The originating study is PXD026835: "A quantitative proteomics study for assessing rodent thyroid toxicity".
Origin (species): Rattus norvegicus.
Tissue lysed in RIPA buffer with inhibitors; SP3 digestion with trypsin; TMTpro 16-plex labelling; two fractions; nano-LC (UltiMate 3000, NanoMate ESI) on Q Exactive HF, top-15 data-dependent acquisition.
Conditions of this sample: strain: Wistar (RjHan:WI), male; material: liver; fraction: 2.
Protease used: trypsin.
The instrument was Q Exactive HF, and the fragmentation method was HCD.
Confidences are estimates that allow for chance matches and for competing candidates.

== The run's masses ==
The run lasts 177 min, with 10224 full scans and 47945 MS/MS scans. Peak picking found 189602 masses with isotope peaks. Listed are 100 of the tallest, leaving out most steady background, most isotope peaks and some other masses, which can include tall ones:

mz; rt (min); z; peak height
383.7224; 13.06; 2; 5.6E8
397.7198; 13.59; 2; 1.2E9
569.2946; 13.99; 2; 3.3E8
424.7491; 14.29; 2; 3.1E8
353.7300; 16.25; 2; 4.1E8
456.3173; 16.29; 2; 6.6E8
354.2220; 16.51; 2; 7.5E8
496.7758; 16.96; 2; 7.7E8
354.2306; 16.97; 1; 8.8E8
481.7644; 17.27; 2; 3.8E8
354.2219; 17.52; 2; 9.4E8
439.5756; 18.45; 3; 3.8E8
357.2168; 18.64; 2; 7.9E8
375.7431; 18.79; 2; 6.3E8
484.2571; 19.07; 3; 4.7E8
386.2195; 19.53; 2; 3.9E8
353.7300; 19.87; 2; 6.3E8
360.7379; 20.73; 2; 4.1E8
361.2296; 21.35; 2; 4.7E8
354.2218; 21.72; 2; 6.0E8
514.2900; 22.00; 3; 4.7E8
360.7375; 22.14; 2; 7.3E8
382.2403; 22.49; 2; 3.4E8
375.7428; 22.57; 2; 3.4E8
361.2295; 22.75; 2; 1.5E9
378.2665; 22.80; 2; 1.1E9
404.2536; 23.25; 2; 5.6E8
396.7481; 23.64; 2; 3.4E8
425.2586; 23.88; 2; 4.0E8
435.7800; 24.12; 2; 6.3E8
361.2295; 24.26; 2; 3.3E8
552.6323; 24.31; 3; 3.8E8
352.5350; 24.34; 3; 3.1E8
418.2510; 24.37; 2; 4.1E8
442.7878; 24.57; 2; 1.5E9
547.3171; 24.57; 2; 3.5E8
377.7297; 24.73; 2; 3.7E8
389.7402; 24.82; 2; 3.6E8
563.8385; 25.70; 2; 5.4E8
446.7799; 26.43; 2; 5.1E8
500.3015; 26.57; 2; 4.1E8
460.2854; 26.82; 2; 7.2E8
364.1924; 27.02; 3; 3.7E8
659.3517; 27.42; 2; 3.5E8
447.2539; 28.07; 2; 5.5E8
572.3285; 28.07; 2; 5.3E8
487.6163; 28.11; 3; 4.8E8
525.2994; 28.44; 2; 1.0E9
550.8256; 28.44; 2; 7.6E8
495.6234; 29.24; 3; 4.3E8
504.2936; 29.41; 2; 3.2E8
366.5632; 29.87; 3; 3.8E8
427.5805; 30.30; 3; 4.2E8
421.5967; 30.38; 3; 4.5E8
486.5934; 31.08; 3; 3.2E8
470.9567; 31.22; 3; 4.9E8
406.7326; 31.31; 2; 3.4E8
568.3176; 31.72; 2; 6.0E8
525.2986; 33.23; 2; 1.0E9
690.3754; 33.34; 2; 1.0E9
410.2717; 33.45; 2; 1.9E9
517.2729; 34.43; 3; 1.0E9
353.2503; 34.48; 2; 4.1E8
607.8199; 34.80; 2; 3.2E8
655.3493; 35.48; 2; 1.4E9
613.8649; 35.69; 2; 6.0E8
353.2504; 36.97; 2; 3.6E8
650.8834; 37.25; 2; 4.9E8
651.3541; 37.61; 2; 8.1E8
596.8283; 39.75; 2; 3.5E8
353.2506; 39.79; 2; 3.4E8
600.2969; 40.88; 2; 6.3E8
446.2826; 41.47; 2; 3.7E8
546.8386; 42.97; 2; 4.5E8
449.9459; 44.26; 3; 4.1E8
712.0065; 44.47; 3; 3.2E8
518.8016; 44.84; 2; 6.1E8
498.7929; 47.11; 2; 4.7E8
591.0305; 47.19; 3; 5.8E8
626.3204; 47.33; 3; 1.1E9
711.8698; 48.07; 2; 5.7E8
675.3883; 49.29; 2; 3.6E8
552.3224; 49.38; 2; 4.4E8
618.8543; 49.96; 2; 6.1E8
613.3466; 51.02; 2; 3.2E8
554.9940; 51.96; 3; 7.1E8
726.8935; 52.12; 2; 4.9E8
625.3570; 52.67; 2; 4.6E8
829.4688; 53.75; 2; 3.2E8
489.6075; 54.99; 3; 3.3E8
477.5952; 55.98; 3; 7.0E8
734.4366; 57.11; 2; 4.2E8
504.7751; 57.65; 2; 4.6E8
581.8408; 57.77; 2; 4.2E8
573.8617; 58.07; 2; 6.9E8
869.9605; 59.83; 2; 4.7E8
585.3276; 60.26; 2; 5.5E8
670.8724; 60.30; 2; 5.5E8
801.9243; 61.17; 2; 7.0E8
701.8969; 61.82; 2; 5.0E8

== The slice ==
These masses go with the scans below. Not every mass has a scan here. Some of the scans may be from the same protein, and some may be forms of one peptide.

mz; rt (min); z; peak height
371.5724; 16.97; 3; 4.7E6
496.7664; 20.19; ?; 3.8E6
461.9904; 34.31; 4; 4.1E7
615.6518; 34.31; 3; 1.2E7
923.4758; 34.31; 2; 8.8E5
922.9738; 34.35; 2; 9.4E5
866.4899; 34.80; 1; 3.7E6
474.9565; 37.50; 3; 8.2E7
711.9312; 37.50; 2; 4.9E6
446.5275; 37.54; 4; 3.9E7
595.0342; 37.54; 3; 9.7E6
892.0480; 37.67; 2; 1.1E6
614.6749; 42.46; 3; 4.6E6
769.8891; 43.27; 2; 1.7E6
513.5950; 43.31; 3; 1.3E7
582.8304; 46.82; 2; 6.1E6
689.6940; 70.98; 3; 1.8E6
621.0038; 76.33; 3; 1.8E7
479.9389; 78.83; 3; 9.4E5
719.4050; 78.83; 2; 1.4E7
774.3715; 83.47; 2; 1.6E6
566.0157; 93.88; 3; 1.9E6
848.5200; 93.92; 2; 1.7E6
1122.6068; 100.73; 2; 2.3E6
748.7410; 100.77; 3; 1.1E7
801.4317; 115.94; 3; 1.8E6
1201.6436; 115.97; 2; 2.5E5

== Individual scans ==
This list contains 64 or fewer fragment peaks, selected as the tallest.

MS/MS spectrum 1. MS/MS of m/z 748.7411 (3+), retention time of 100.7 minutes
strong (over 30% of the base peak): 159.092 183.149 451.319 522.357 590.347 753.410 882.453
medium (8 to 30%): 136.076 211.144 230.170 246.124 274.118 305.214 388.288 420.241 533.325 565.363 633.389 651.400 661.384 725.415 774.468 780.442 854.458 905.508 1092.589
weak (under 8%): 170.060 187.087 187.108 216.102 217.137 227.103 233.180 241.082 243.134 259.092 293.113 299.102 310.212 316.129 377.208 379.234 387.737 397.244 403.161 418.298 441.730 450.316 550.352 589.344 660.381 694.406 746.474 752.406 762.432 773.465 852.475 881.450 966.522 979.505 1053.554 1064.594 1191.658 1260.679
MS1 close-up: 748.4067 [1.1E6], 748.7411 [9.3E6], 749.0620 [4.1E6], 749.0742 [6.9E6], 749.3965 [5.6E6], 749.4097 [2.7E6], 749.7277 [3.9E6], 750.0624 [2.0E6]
Peak labels: 136.076 immonium Y, 159.092 immonium W, 183.149 internal-PL-CO, 187.108 internal-VS, 211.144 internal-PL, 227.103 internal-EP, 241.082 internal-EE-H2O, 246.124 internal-SW-CO, 259.092 internal-EE, 274.118 internal-SW, 293.113 internal-YE, 305.214 whole tag, 310.212 internal-PLV, 316.129 internal-WE, 397.244 internal-PLVS, 403.161 internal-SWE, 420.241 b1+, 451.319 y1+, 522.357 y2+, 533.325 b2+, 590.347 b3+, 633.389 y3-H2O+, 651.400 y3+, 725.415 a4+, 753.410 b4+, 762.432 y4-H2O+, 780.442 y4+, 854.458 a5+, 882.453 b5+, 966.522 y5+, 979.505 b6+, 1053.554 y6+, 1064.594 a7+, 1092.589 b7+, 1191.658 b8+, 1260.679 b9-H2O+
Possible sequences:
1. [TMTpro]-DLGYEPLVSWEEAK[TMTpro]	very high, 99%
Protein: NADPH-dependent 3-keto-steroid reductase Hsd3b5 (Hsd3b5, P27364) (or a close relative)

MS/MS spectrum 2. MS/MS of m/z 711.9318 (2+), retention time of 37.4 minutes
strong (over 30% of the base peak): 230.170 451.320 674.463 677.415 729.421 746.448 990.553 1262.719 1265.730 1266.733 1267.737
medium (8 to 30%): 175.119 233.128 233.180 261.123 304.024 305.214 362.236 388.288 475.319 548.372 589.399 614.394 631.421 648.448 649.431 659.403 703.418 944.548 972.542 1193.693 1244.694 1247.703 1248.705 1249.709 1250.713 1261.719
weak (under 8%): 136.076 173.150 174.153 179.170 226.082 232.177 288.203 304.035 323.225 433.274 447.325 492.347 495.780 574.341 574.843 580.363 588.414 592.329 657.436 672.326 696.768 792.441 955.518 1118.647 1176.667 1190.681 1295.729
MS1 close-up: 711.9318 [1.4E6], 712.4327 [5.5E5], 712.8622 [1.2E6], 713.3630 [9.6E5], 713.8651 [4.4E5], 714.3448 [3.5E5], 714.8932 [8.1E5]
Peak labels: 305.214 whole tag, 362.236 b1+, 447.325 a2+, 451.320 y1+, 475.319 b2+, 580.363 y2+, 614.394 b3-NH3+, 631.421 b3+, 659.403 y3-H2O+, 677.415 y3+, 703.418 parent-NH3++, 729.421 b4-NH3+, 746.448 b4+, 792.441 y4+, 944.548 a6+, 955.518 b6-NH3+, 972.542 b6+
Possible sequences:
1. [TMTpro]-GLRDPEK[TMTpro]	very high, 99%
Protein: NADPH-dependent 3-keto-steroid reductase Hsd3b5 (Hsd3b5, P27364)

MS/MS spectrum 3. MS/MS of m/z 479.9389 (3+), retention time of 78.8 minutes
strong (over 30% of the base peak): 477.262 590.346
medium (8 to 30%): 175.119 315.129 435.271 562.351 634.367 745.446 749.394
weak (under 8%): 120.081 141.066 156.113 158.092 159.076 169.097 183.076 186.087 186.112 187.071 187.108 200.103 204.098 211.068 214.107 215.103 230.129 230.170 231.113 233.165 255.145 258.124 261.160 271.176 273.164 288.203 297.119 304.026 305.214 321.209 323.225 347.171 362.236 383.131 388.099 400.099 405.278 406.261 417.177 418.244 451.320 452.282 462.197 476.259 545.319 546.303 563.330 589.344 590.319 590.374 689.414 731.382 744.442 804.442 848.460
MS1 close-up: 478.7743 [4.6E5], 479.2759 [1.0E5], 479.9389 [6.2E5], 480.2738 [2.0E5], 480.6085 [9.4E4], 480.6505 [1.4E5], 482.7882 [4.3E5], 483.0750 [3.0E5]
Peak labels: 120.081 immonium F, 158.092 y1-NH3+, 159.076 internal-DA-CO, 175.119 y1+, 187.071 internal-DA, 187.108 internal-VD-CO, 200.103 internal-AQ, 215.103 internal-VD, 233.165 internal-FL-CO, 261.160 internal-FL, 271.176 y2-NH3+, 288.203 y2+, 305.214 whole tag, 315.129 internal-DAQ, 347.171 internal-AQF, 362.236 b1+, 418.244 y3-NH3+, 435.271 y3+, 462.197 internal-DAQF, 477.262 b2+, 545.319 y4-H2O+, 546.303 y4-NH3+, 562.351 a3+, 563.330 y4+, 590.346 b3+, 634.367 y5+, 689.414 b4+, 731.382 y6-H2O+, 749.394 y6+, 804.442 b5+, 848.460 y7+
Possible sequences:
1. [TMTpro]-GDIVDAQFLR	very high, 99%
Protein: NADPH-dependent 3-keto-steroid reductase Hsd3b5 (Hsd3b5, P27364)

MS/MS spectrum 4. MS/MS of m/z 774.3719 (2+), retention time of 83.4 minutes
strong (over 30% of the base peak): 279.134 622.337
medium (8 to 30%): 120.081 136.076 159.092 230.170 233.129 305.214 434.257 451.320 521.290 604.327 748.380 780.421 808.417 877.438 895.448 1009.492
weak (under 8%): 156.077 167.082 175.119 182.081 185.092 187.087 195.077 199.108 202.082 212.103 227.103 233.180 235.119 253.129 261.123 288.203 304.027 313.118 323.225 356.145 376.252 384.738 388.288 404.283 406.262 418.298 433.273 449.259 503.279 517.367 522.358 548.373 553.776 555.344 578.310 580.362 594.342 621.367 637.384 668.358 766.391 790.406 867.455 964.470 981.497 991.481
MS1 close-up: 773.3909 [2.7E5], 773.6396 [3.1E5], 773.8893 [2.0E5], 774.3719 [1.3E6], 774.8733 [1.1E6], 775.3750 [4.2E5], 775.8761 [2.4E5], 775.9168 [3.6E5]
Peak labels: 136.076 immonium Y, 159.092 immonium W, 182.081 y1+, 202.082 internal-SN, 212.103 internal-NP, 261.123 y2-H2O+, 279.134 y2+, 305.214 whole tag, 406.262 a1+, 434.257 b1+, 503.279 b2-H2O+, 521.290 b2+, 594.342 a3+, 604.327 b3-H2O+, 622.337 b3+, 780.421 a4+, 790.406 b4-H2O+, 808.417 b4+, 867.455 a5+, 877.438 b5-H2O+, 895.448 b5+, 981.497 a6+, 991.481 b6-H2O+, 1009.492 b6+
Possible sequences:
1. [TMTpro]-ESTWSNPYPY	very high, 99%
Protein: NADPH-dependent 3-keto-steroid reductase Hsd3b5 (Hsd3b5, P27364) (or a close relative)

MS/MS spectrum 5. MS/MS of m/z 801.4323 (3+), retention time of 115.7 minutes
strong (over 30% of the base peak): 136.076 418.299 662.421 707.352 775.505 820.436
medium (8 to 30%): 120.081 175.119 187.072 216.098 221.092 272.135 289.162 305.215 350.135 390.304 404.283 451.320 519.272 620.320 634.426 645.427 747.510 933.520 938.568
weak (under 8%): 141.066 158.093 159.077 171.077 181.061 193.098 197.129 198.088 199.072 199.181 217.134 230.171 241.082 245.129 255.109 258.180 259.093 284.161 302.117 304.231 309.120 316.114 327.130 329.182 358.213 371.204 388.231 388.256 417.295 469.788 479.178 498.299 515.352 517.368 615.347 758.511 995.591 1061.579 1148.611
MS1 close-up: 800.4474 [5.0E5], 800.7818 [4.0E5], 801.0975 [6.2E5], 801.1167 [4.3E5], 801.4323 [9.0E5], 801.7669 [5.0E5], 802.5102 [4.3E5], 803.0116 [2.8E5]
Peak labels: 120.081 immonium F, 136.076 immonium Y, 158.093 y1-NH3+, 159.077 internal-GE-CO, 175.119 y1+, 187.072 internal-GE, 193.098 internal-YG-CO, 198.088 internal-SQ-H2O, 216.098 internal-SQ, 217.134 internal-PF-CO, 221.092 internal-YG, 241.082 internal-EE-H2O, 245.129 internal-PF, 259.093 internal-EE, 272.135 y2-NH3+, 289.162 y2+, 305.215 whole tag, 316.114 internal-GEE, 329.182 internal-SQI, 350.135 internal-YGE, 358.213 internal-PFI, 371.204 y3-NH3+, 388.231 y3+, 390.304 a1+, 418.299 b1+, 479.178 internal-YGEE, 515.352 b2+, 519.272 y4+, 620.320 y5+, 634.426 a3+, 662.421 b3+, 707.352 y6+, 747.510 a4+, 775.505 b4+, 820.436 y7+, 933.520 y8+, 938.568 b5+, 995.591 b6+, 1061.579 y9+, 1148.611 y10+
Possible sequences:
1. [TMTpro]-LPFIYGEESQIISTMVNR via the M+1 peak	very high, 99%
Protein: NADPH-dependent 3-keto-steroid reductase Hsd3b5 (Hsd3b5, P27364)

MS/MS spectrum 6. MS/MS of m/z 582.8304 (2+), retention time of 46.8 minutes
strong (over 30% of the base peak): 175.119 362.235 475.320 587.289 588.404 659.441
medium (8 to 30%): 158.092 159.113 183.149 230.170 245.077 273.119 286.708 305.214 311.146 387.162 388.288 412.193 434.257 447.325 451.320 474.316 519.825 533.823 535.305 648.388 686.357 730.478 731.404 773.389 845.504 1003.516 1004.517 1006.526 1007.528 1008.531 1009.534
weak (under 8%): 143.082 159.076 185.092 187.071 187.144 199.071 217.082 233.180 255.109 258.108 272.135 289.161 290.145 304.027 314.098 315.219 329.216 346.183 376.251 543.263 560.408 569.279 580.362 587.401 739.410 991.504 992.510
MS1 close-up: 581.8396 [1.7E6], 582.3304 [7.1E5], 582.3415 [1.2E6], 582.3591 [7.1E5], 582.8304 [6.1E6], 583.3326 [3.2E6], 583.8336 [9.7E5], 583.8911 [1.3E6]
Peak labels: 158.092 y1-NH3+, 175.119 y1+, 272.135 y2-H2O+, 273.119 y2-NH3+, 290.145 y2+, 305.214 whole tag, 387.162 y3-NH3+, 434.257 b1+, 535.305 b2+, 648.388 b3+, 731.404 y6+
Possible sequences:
1. [TMTpro]-ETILNDR	very high, 99%
Protein: NADPH-dependent 3-keto-steroid reductase Hsd3b5 (Hsd3b5, P27364)

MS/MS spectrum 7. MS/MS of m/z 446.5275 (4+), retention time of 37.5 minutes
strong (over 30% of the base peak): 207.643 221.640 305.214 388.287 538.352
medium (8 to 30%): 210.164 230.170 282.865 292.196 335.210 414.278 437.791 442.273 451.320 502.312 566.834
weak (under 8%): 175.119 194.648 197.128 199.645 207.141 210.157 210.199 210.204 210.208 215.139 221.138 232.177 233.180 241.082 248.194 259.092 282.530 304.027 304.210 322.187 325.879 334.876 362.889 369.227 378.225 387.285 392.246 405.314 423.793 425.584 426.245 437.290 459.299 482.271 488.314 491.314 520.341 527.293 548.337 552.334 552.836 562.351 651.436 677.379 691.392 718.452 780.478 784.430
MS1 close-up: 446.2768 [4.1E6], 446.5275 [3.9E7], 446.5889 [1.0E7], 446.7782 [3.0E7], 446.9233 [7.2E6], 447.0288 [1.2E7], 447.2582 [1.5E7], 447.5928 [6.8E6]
Peak labels: 221.640 b1++, 292.196 b2+++, 305.214 whole tag, 335.210 b3+++, 378.225 b4+++, 414.278 a1+, 437.791 b2++, 442.273 b1+, 451.320 y1+, 502.312 b3++, 520.341 y2-H2O+, 538.352 y2+, 566.834 b4++, 651.436 y3+, 691.392 internal-K[TMTpro]EE, 780.478 y4+
Possible sequences:
1. [TMTpro]-HK[TMTpro]EELSK[TMTpro]	very high, 99%
Protein: NADPH-dependent 3-keto-steroid reductase Hsd3b5 (Hsd3b5, P27364)

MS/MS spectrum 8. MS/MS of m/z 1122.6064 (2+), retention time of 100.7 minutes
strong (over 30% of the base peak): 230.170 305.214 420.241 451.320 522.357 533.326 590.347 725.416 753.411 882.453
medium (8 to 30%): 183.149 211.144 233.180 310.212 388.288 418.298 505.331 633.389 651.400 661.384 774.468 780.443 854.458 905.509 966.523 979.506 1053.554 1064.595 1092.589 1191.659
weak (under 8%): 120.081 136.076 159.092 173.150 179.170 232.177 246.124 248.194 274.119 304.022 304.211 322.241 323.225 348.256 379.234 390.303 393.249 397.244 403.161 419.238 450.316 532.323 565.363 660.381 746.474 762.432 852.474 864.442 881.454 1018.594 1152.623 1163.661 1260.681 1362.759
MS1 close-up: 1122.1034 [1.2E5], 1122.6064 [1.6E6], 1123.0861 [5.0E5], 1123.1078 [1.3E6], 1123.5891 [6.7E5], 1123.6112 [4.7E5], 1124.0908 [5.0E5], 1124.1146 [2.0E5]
Same neutral mass as scan 1, at another charge and at about the same time. The peaks in common include that scan's b7+, b8+, y1+, y2+, y3+, y4+, y5+ and y6+.
Peak labels: 136.076 immonium Y, 159.092 immonium W, 183.149 internal-PL-CO, 211.144 internal-PL, 246.124 internal-SW-CO, 274.119 internal-SW, 305.214 whole tag, 310.212 internal-PLV, 397.244 internal-PLVS, 403.161 internal-SWE, 420.241 b1+, 451.320 y1+, 505.331 a2+, 522.357 y2+, 533.326 b2+, 590.347 b3+, 633.389 y3-H2O+, 651.400 y3+, 725.416 a4+, 753.411 b4+, 762.432 y4-H2O+, 780.443 y4+, 854.458 a5+, 864.442 b5-H2O+, 882.453 b5+, 966.523 y5+, 979.506 b6+, 1053.554 y6+, 1064.595 a7+, 1092.589 b7+, 1152.623 y7+, 1163.661 a8+, 1191.659 b8+, 1260.681 b9-H2O+, 1362.759 y9+
Possible sequences:
1. [TMTpro]-DLGYEPLVSWEEAK[TMTpro]	very high, 99%
Protein: NADPH-dependent 3-keto-steroid reductase Hsd3b5 (Hsd3b5, P27364) (or a close relative)
Probably mixed in: [TMTpro]-IDQLMIEMDGTENK[TMTpro], 2+, precursor 1123.09. Ions: 565.363 y2+, 661.384 b3+, 774.468 b4+, 852.474 y5+, 905.509 b5+, 1018.594 b6+

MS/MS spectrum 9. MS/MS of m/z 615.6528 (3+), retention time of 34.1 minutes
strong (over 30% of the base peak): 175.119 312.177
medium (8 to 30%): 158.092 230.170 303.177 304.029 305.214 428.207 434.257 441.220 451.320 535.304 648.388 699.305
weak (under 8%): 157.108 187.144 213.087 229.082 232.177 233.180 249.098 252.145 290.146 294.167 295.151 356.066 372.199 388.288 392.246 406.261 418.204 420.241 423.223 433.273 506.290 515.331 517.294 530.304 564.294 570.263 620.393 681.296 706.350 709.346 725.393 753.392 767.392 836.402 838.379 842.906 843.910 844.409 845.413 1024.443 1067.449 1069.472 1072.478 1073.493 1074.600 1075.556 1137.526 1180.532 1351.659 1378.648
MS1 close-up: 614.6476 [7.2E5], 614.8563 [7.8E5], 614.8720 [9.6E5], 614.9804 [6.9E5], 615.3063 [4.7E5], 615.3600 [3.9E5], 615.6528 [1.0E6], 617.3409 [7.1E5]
Relative to scan 6, this peptide measures about 680.29 Da heavier. The peaks in common include scan 6's b1+, b2+, b3+ and y1+.
Peak labels: 157.108 y1-H2O+, 158.092 y1-NH3+, 175.119 y1+, 294.167 y2-H2O+, 295.151 y2-NH3+, 305.214 whole tag, 312.177 y2+, 406.261 a1+, 428.207 y6++, 434.257 b1+, 441.220 y3+, 517.294 b2-H2O+, 535.304 b2+, 570.263 y4+, 620.393 a3+, 648.388 b3+, 681.296 y5-H2O+, 699.305 y5+, 706.350 y11++, 767.392 b10++, 838.379 y6-NH3+, 1067.449 y8-NH3+, 1180.532 y9-NH3+
Possible sequences:
1. [TMTpro]-ETILNDREEEHR	very high, 99%
Protein: NADPH-dependent 3-keto-steroid reductase Hsd3b5 (Hsd3b5, P27364)

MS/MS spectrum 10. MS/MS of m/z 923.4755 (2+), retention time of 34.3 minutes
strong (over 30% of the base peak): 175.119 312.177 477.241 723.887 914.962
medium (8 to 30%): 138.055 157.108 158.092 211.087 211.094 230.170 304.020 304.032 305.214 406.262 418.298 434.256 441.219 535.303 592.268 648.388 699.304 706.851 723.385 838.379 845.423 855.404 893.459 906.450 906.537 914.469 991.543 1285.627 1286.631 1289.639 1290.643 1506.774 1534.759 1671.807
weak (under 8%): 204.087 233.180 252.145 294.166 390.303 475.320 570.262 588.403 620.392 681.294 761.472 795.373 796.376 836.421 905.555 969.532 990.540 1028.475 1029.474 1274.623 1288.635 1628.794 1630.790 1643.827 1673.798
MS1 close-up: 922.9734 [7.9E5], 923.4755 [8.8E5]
Peak labels: 157.108 y1-H2O+, 158.092 y1-NH3+, 175.119 y1+, 294.166 y2-H2O+, 305.214 whole tag, 312.177 y2+, 406.262 a1+, 434.256 b1+, 441.219 y3+, 535.303 b2+, 570.262 y4+, 620.392 a3+, 648.388 b3+, 681.294 y5-H2O+, 699.304 y5+, 761.472 b4+, 838.379 y6-NH3+, 855.404 y6+, 990.540 b6+, 991.543 b6+ 13C
Possible sequences:
1. [TMTpro]-ETILNDREEEHR via the M+1 peak	very high, 98%
Protein: NADPH-dependent 3-keto-steroid reductase Hsd3b5 (Hsd3b5, P27364)

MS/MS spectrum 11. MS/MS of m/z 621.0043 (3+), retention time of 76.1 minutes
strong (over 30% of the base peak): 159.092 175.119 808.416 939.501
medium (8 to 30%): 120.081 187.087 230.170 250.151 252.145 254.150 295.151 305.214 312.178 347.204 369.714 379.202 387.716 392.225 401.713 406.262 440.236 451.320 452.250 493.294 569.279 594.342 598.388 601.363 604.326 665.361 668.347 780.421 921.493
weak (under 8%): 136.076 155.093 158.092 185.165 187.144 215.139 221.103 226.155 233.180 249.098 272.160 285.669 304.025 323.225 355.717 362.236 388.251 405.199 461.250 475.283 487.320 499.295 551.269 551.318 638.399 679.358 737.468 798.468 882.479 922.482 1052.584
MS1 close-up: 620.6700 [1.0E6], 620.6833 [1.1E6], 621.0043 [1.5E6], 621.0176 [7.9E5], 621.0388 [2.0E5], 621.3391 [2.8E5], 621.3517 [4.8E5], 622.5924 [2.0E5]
Peak labels: 158.092 y1-NH3+, 159.092 immonium W, 175.119 y1+, 187.144 internal-TL-CO, 215.139 internal-TL, 254.150 internal-IGT-H2O, 272.160 internal-IGT, 295.151 y2-NH3+, 305.214 whole tag, 312.178 y2+, 406.262 b1+, 440.236 y3+, 461.250 y8-H2O++, 475.283 b2-H2O+, 493.294 b2+, 551.269 y4-H2O+, 569.279 y4+, 594.342 a3+, 604.326 b3-H2O+, 668.347 y5+, 780.421 a4+, 808.416 b4+, 882.479 y7+, 921.493 b5+, 922.482 y8-NH3+, 939.501 y8+, 1052.584 y9+
Possible sequences:
1. [TMTpro]-TSEWIGTLVEQHR via the M+1 peak	very high, 99%
Protein: NADPH-dependent 3-keto-steroid reductase Hsd3b5 (Hsd3b5, P27364) (or a close relative)

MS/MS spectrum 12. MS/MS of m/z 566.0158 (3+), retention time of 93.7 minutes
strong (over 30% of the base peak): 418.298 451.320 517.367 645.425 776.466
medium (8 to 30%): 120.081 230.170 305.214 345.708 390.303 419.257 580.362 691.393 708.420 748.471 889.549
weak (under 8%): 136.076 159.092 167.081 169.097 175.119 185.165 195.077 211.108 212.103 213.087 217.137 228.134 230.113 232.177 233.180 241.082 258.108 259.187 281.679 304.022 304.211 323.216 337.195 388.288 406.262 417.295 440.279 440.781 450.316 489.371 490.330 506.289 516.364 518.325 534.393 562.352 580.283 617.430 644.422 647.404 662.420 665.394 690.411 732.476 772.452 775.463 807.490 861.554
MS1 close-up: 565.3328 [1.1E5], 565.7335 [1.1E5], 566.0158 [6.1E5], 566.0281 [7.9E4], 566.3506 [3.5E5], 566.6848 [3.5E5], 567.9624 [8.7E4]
Peak labels: 228.134 internal-VQ, 230.113 internal-QE-CO, 258.108 internal-QE, 281.679 y2-H2O++, 305.214 whole tag, 345.708 y3-H2O++, 390.303 a1+, 418.298 b1+, 451.320 y1+, 489.371 a2+, 517.367 b2+, 562.352 y2-H2O+, 580.362 y2+, 617.430 a3+, 645.425 b3+, 690.411 y3-H2O+, 691.393 y3-NH3+, 708.420 y3+, 748.471 a4+, 776.466 b4+, 807.490 y4+, 861.554 a5+, 889.549 b5+
Possible sequences:
1. [TMTpro]-IVQMLVQEK[TMTpro]	very high, 99%
Protein: NADPH-dependent 3-keto-steroid reductase Hsd3b5 (Hsd3b5, P27364)

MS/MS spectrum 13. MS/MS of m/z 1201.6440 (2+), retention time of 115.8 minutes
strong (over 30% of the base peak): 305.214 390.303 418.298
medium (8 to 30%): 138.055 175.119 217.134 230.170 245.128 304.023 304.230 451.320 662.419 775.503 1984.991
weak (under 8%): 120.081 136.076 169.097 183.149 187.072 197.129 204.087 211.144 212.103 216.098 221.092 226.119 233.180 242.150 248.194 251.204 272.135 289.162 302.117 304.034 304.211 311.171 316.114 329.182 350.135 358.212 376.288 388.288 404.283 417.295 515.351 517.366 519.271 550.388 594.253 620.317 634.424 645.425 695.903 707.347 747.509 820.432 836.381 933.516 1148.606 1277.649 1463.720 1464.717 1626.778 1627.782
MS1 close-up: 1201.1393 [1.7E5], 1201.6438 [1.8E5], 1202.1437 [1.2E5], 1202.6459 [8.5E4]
Peak labels: 120.081 immonium F, 136.076 immonium Y, 175.119 y1+, 187.072 internal-GE, 216.098 internal-SQ, 217.134 internal-PF-CO, 221.092 internal-YG, 242.150 internal-QI, 245.128 internal-PF, 272.135 y2-NH3+, 289.162 y2+, 305.214 whole tag, 311.171 internal-SQI-H2O, 316.114 internal-GEE, 329.182 internal-SQI, 350.135 internal-YGE, 358.212 internal-PFI, 390.303 a1+, 418.298 b1+, 515.351 b2+, 519.271 y4+, 620.317 y5+, 634.424 a3+, 662.419 b3+, 707.347 y6+, 747.509 a4+, 775.503 b4+, 820.432 y7+, 933.516 y8+, 1148.606 y10+, 1277.649 y11+, 1463.720 y13+, 1464.717 y13+ 13C, 1626.778 y14+, 1627.782 y14+ 13C
Possible sequences:
1. [TMTpro]-LPFIYGEESQIISTMVNR via the M+1 peak	very high, 99%
Protein: NADPH-dependent 3-keto-steroid reductase Hsd3b5 (Hsd3b5, P27364)

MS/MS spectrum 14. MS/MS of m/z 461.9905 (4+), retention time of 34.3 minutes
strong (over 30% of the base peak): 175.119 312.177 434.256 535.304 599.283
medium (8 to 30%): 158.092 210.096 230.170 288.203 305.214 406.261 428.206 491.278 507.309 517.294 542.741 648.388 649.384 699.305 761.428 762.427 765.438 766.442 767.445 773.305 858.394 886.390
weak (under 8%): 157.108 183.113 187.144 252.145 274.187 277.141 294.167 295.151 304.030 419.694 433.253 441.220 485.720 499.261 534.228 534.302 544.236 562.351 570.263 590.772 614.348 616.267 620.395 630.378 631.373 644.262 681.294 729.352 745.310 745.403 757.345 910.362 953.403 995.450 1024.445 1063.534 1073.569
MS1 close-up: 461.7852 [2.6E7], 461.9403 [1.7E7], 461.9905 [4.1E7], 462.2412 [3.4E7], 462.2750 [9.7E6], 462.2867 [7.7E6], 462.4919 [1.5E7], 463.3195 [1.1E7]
The same neutral mass as scan 9, in a different charge state and at about the same time. The peaks in common include that scan's b2+, b3+, y1+, y2+, y3+, y4+, y5+ and y6++.
Peak labels: 157.108 y1-H2O+, 158.092 y1-NH3+, 175.119 y1+, 294.167 y2-H2O+, 295.151 y2-NH3+, 305.214 whole tag, 312.177 y2+, 406.261 a1+, 419.694 y6-NH3++, 428.206 y6++, 434.256 b1+, 441.220 y3+, 485.720 y7++, 499.261 internal-LNDR, 507.309 a2+, 517.294 b2-H2O+, 534.228 y8-NH3++, 535.304 b2+, 542.741 y8++, 544.236 internal-REEE, 570.263 y4+, 590.772 y9-NH3++, 599.283 y9++, 620.395 a3+, 630.378 b3-H2O+, 648.388 b3+, 681.294 y5-H2O+, 699.305 y5+, 953.403 y7-NH3+
Possible sequences:
1. [TMTpro]-ETILNDREEEHR	very high, 99%
Protein: NADPH-dependent 3-keto-steroid reductase Hsd3b5 (Hsd3b5, P27364)

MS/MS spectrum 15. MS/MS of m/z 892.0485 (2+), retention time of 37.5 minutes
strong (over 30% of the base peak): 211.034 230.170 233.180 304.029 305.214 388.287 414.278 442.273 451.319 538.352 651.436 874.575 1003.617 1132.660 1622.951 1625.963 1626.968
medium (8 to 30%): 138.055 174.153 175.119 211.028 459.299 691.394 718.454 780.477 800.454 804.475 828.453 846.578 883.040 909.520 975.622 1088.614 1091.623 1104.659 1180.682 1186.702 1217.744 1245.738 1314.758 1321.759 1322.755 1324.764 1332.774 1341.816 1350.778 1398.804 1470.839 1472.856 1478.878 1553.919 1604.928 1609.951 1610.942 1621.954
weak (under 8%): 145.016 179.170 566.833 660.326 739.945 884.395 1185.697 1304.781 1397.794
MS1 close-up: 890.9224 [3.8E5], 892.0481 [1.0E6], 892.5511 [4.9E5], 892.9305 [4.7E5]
The same neutral mass as scan 7, in a different charge state and at about the same time. Recurring here: scan 7's b1+, b4++, y1+, y2+, y3+ and y4+.
Peak labels: 305.214 whole tag, 414.278 a1+, 442.273 b1+, 451.319 y1+, 538.352 y2+, 566.833 b4++, 651.436 y3+, 691.394 internal-K[TMTpro]EE, 780.477 y4+, 804.475 internal-K[TMTpro]EEL, 846.578 a2+, 874.575 b2+, 883.040 parent-H2O++, 909.520 y5+, 975.622 a3+, 1003.617 b3+, 1104.659 a4+, 1132.660 b4+, 1217.744 a5+, 1245.738 b5+, 1304.781 a6+, 1314.758 b6-H2O+, 1332.774 b6+, 1341.816 y6+
Possible sequences:
1. [TMTpro]-HK[TMTpro]EELSK[TMTpro]	very high, 99%
Protein: NADPH-dependent 3-keto-steroid reductase Hsd3b5 (Hsd3b5, P27364)

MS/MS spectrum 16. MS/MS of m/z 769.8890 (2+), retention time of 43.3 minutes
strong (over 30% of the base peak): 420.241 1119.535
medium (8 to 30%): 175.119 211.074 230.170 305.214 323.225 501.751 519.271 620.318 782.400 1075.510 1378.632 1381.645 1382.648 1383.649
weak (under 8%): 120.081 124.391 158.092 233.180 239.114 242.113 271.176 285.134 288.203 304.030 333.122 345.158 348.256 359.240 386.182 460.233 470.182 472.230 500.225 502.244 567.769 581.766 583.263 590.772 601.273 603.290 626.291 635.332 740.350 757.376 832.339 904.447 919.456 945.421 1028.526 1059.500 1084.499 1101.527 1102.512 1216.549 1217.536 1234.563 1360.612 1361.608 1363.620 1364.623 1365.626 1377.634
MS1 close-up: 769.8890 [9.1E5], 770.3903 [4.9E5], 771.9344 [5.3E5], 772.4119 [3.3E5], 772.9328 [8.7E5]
Peak labels: 120.081 immonium F, 158.092 y1-NH3+, 175.119 y1+, 239.114 internal-HT, 271.176 y2-NH3+, 285.134 internal-FH, 288.203 y2+, 305.214 whole tag, 333.122 internal-TC[Carbamidomethyl]A, 345.158 internal-C[Carbamidomethyl]AL, 359.240 y3+, 386.182 internal-TFH, 420.241 b1+, 460.233 b6++, 470.182 internal-HTC[Carbamidomethyl]A, 501.751 b7-H2O++, 502.244 y4-NH3+, 519.271 y4+, 581.766 b8-H2O++, 590.772 b8++, 603.290 y5-NH3+, 620.318 y5+, 626.291 b9++, 635.332 b4+, 740.350 y6-NH3+, 757.376 y6+, 782.400 b5+, 904.447 y7+, 919.456 b6+, 1101.527 y10-H2O+, 1102.512 y10-NH3+, 1119.535 y10+
Possible sequences:
1. [TMTpro]-N[Deamidated]GGTFHTC[Carbamidomethyl]ALR	very high, 99%
Protein: NADPH-dependent 3-keto-steroid reductase Hsd3b5 (Hsd3b5, P27364)

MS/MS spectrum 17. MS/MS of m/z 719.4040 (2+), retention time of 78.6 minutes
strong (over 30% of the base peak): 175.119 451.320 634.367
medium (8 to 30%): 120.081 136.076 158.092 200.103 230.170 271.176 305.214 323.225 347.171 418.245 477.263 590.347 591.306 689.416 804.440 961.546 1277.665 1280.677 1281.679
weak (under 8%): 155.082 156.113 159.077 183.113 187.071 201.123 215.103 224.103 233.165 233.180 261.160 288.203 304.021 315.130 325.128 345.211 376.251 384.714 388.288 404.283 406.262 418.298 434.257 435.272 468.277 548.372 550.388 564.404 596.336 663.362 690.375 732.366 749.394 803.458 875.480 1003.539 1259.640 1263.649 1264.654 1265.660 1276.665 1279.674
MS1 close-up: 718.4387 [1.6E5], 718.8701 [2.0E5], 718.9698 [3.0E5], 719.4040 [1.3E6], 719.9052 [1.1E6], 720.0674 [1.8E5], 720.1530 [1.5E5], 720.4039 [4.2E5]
Same neutral mass as scan 3, at another charge and at about the same time. Recurring here: that scan's b3+, b4+, b5+, y1+, y2+, y3+, y5+ and y6+.
Peak labels: 120.081 immonium F, 158.092 y1-NH3+, 159.077 internal-DA-CO, 175.119 y1+, 187.071 internal-DA, 200.103 internal-AQ, 215.103 internal-VD, 233.165 internal-FL-CO, 261.160 internal-FL, 271.176 y2-NH3+, 288.203 y2+, 305.214 whole tag, 315.130 internal-DAQ, 347.171 internal-AQF, 418.245 y3-NH3+, 435.272 y3+, 477.263 b2+, 590.347 b3+, 634.367 y5+, 689.416 b4+, 732.366 y6-NH3+, 749.394 y6+, 804.440 b5+, 875.480 b6+, 961.546 y8+, 1003.539 b7+
Possible sequences:
1. [TMTpro]-GDIVDAQFLR	very high, 99%
Protein: NADPH-dependent 3-keto-steroid reductase Hsd3b5 (Hsd3b5, P27364)

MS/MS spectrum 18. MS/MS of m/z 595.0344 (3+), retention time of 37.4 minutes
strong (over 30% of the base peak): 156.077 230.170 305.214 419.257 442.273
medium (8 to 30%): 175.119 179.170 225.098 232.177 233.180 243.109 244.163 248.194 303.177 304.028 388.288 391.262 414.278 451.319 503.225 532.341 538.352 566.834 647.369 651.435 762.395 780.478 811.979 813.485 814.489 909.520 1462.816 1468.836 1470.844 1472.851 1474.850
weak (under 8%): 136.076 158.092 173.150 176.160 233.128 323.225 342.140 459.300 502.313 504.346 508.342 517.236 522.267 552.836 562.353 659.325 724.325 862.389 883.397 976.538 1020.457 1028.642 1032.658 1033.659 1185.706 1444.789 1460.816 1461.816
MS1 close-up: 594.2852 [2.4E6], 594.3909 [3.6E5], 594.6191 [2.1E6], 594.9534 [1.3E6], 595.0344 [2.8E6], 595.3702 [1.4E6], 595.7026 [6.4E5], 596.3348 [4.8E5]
The same neutral mass as scan 7, at another charge and at about the same time. Recurring here: that scan's b1+, b3++, b4++, y1+, y2+, y3+ and y4+.
Peak labels: 305.214 whole tag, 414.278 a1+, 442.273 b1+, 451.319 y1+, 502.313 b3++, 538.352 y2+, 566.834 b4++, 651.435 y3+, 780.478 y4+, 909.520 y5+
Possible sequences:
1. [TMTpro]-HK[TMTpro]EELSK[TMTpro]	very high, 99%
Protein: NADPH-dependent 3-keto-steroid reductase Hsd3b5 (Hsd3b5, P27364)

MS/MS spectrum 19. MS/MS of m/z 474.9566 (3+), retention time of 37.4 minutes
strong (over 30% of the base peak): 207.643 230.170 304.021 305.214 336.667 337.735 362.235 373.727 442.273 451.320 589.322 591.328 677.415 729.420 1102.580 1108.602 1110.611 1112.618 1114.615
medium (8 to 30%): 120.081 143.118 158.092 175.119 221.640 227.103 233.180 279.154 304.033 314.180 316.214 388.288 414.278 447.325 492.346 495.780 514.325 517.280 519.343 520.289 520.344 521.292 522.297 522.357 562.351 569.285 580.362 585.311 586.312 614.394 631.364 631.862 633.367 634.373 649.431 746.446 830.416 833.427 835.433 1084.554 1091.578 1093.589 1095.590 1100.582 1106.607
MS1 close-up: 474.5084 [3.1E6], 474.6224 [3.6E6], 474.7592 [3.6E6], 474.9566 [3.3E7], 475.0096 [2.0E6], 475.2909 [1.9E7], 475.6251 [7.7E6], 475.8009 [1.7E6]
The same neutral mass as scan 2, in a different charge state and at about the same time. Shared peaks include that scan's b1+, b4+, y1+, y2+ and y3+.
Peak labels: 305.214 whole tag, 316.214 b3++, 362.235 b1+, 373.727 b4++, 447.325 a2+, 451.320 y1+, 562.351 y2-H2O+, 580.362 y2+, 614.394 b3-NH3+, 677.415 y3+, 729.420 b4-NH3+, 746.446 b4+
Possible sequences:
1. [TMTpro]-GLRDPEK[TMTpro]	very high, 98%
Protein: NADPH-dependent 3-keto-steroid reductase Hsd3b5 (Hsd3b5, P27364)

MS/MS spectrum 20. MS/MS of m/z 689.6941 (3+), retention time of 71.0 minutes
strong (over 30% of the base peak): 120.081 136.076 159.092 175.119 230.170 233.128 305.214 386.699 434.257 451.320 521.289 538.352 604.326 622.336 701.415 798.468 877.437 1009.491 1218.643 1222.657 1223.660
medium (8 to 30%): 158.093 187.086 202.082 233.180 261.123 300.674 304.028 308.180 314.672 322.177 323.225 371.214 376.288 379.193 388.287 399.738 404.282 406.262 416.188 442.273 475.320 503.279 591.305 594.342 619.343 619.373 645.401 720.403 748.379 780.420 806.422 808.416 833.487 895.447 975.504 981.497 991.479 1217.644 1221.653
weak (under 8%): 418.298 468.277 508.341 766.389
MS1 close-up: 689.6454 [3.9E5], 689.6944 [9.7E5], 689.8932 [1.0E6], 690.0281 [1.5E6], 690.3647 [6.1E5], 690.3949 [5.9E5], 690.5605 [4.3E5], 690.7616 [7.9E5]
Compared with scan 4, this peptide measures about 519.33 Da heavier. The peaks in common include that scan's b1+, b2+, b3+, b4+, b5+ and b6+. Shifted by that mass: scan 4's y1+ to 701.415 (y3+ here), y2+ to 798.468 (y4+ here).
Peak labels: 136.076 immonium Y, 159.092 immonium W, 202.082 internal-SN, 233.128 internal-PY-CO, 261.123 internal-PY, 305.214 whole tag, 399.738 y4++, 406.262 a1+, 434.257 b1+, 451.320 y1+, 503.279 b2-H2O+, 521.289 b2+, 538.352 y2+, 594.342 a3+, 604.326 b3-H2O+, 622.336 b3+, 701.415 y3+, 780.420 a4+, 798.468 y4+, 808.416 b4+, 877.437 b5-H2O+, 895.447 b5+, 981.497 a6+, 991.479 b6-H2O+, 1009.491 b6+
Possible sequences:
1. [TMTpro]-ESTWSNPYPYSK[TMTpro]	very high, 99%
Protein: NADPH-dependent 3-keto-steroid reductase Hsd3b5 (Hsd3b5, P27364) (or a close relative)

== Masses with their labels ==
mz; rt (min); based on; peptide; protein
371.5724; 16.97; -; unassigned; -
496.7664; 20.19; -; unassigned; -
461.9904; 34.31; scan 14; [TMTpro]-ETILNDREEEHR; Hsd3b5
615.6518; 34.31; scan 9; [TMTpro]-ETILNDREEEHR; Hsd3b5
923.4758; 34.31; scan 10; [TMTpro]-ETILNDREEEHR via the M+1 peak; Hsd3b5
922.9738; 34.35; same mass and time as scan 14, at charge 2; [TMTpro]-ETILNDREEEHR; Hsd3b5
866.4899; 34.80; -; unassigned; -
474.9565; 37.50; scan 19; [TMTpro]-GLRDPEK[TMTpro]; Hsd3b5
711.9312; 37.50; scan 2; [TMTpro]-GLRDPEK[TMTpro]; Hsd3b5
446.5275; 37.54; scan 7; [TMTpro]-HK[TMTpro]EELSK[TMTpro]; Hsd3b5
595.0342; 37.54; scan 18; [TMTpro]-HK[TMTpro]EELSK[TMTpro]; Hsd3b5
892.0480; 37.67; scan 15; [TMTpro]-HK[TMTpro]EELSK[TMTpro]; Hsd3b5
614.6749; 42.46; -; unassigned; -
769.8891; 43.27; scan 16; [TMTpro]-N[Deamidated]GGTFHTC[Carbamidomethyl]ALR; Hsd3b5
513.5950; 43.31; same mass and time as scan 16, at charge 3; [TMTpro]-N[Deamidated]GGTFHTC[Carbamidomethyl]ALR; Hsd3b5
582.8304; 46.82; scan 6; [TMTpro]-ETILNDR; Hsd3b5
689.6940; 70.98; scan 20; [TMTpro]-ESTWSNPYPYSK[TMTpro]; Hsd3b5 (or a close relative)
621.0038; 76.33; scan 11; [TMTpro]-TSEWIGTLVEQHR via the M+1 peak; Hsd3b5 (or a close relative)
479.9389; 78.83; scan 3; [TMTpro]-GDIVDAQFLR; Hsd3b5
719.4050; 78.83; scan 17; [TMTpro]-GDIVDAQFLR; Hsd3b5
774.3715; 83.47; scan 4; [TMTpro]-ESTWSNPYPY; Hsd3b5 (or a close relative)
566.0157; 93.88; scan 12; [TMTpro]-IVQMLVQEK[TMTpro]; Hsd3b5
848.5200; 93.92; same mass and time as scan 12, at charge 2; [TMTpro]-IVQMLVQEK[TMTpro]; Hsd3b5
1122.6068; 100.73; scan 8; [TMTpro]-DLGYEPLVSWEEAK[TMTpro]; Hsd3b5 (or a close relative)
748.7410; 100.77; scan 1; [TMTpro]-DLGYEPLVSWEEAK[TMTpro]; Hsd3b5 (or a close relative)
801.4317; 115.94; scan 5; [TMTpro]-LPFIYGEESQIISTMVNR via the M+1 peak; Hsd3b5
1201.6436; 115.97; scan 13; [TMTpro]-LPFIYGEESQIISTMVNR via the M+1 peak; Hsd3b5

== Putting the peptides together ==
- Scans 1, 2, 3, 4, 5, 6, 7, 8, 9, 10, 11, 12, 13, 14, 15, 16, 17, 18, 19 and 20: 12 peptides of NADPH-dependent 3-keto-steroid reductase Hsd3b5 (Hsd3b5, P27364). These scans cover residues 19-27, 43-49, 61-70, 136-159, 176-204, 239-245, 337-350 and 353-365 of its 373 residues. 4 of the peptides could also come from a close relative.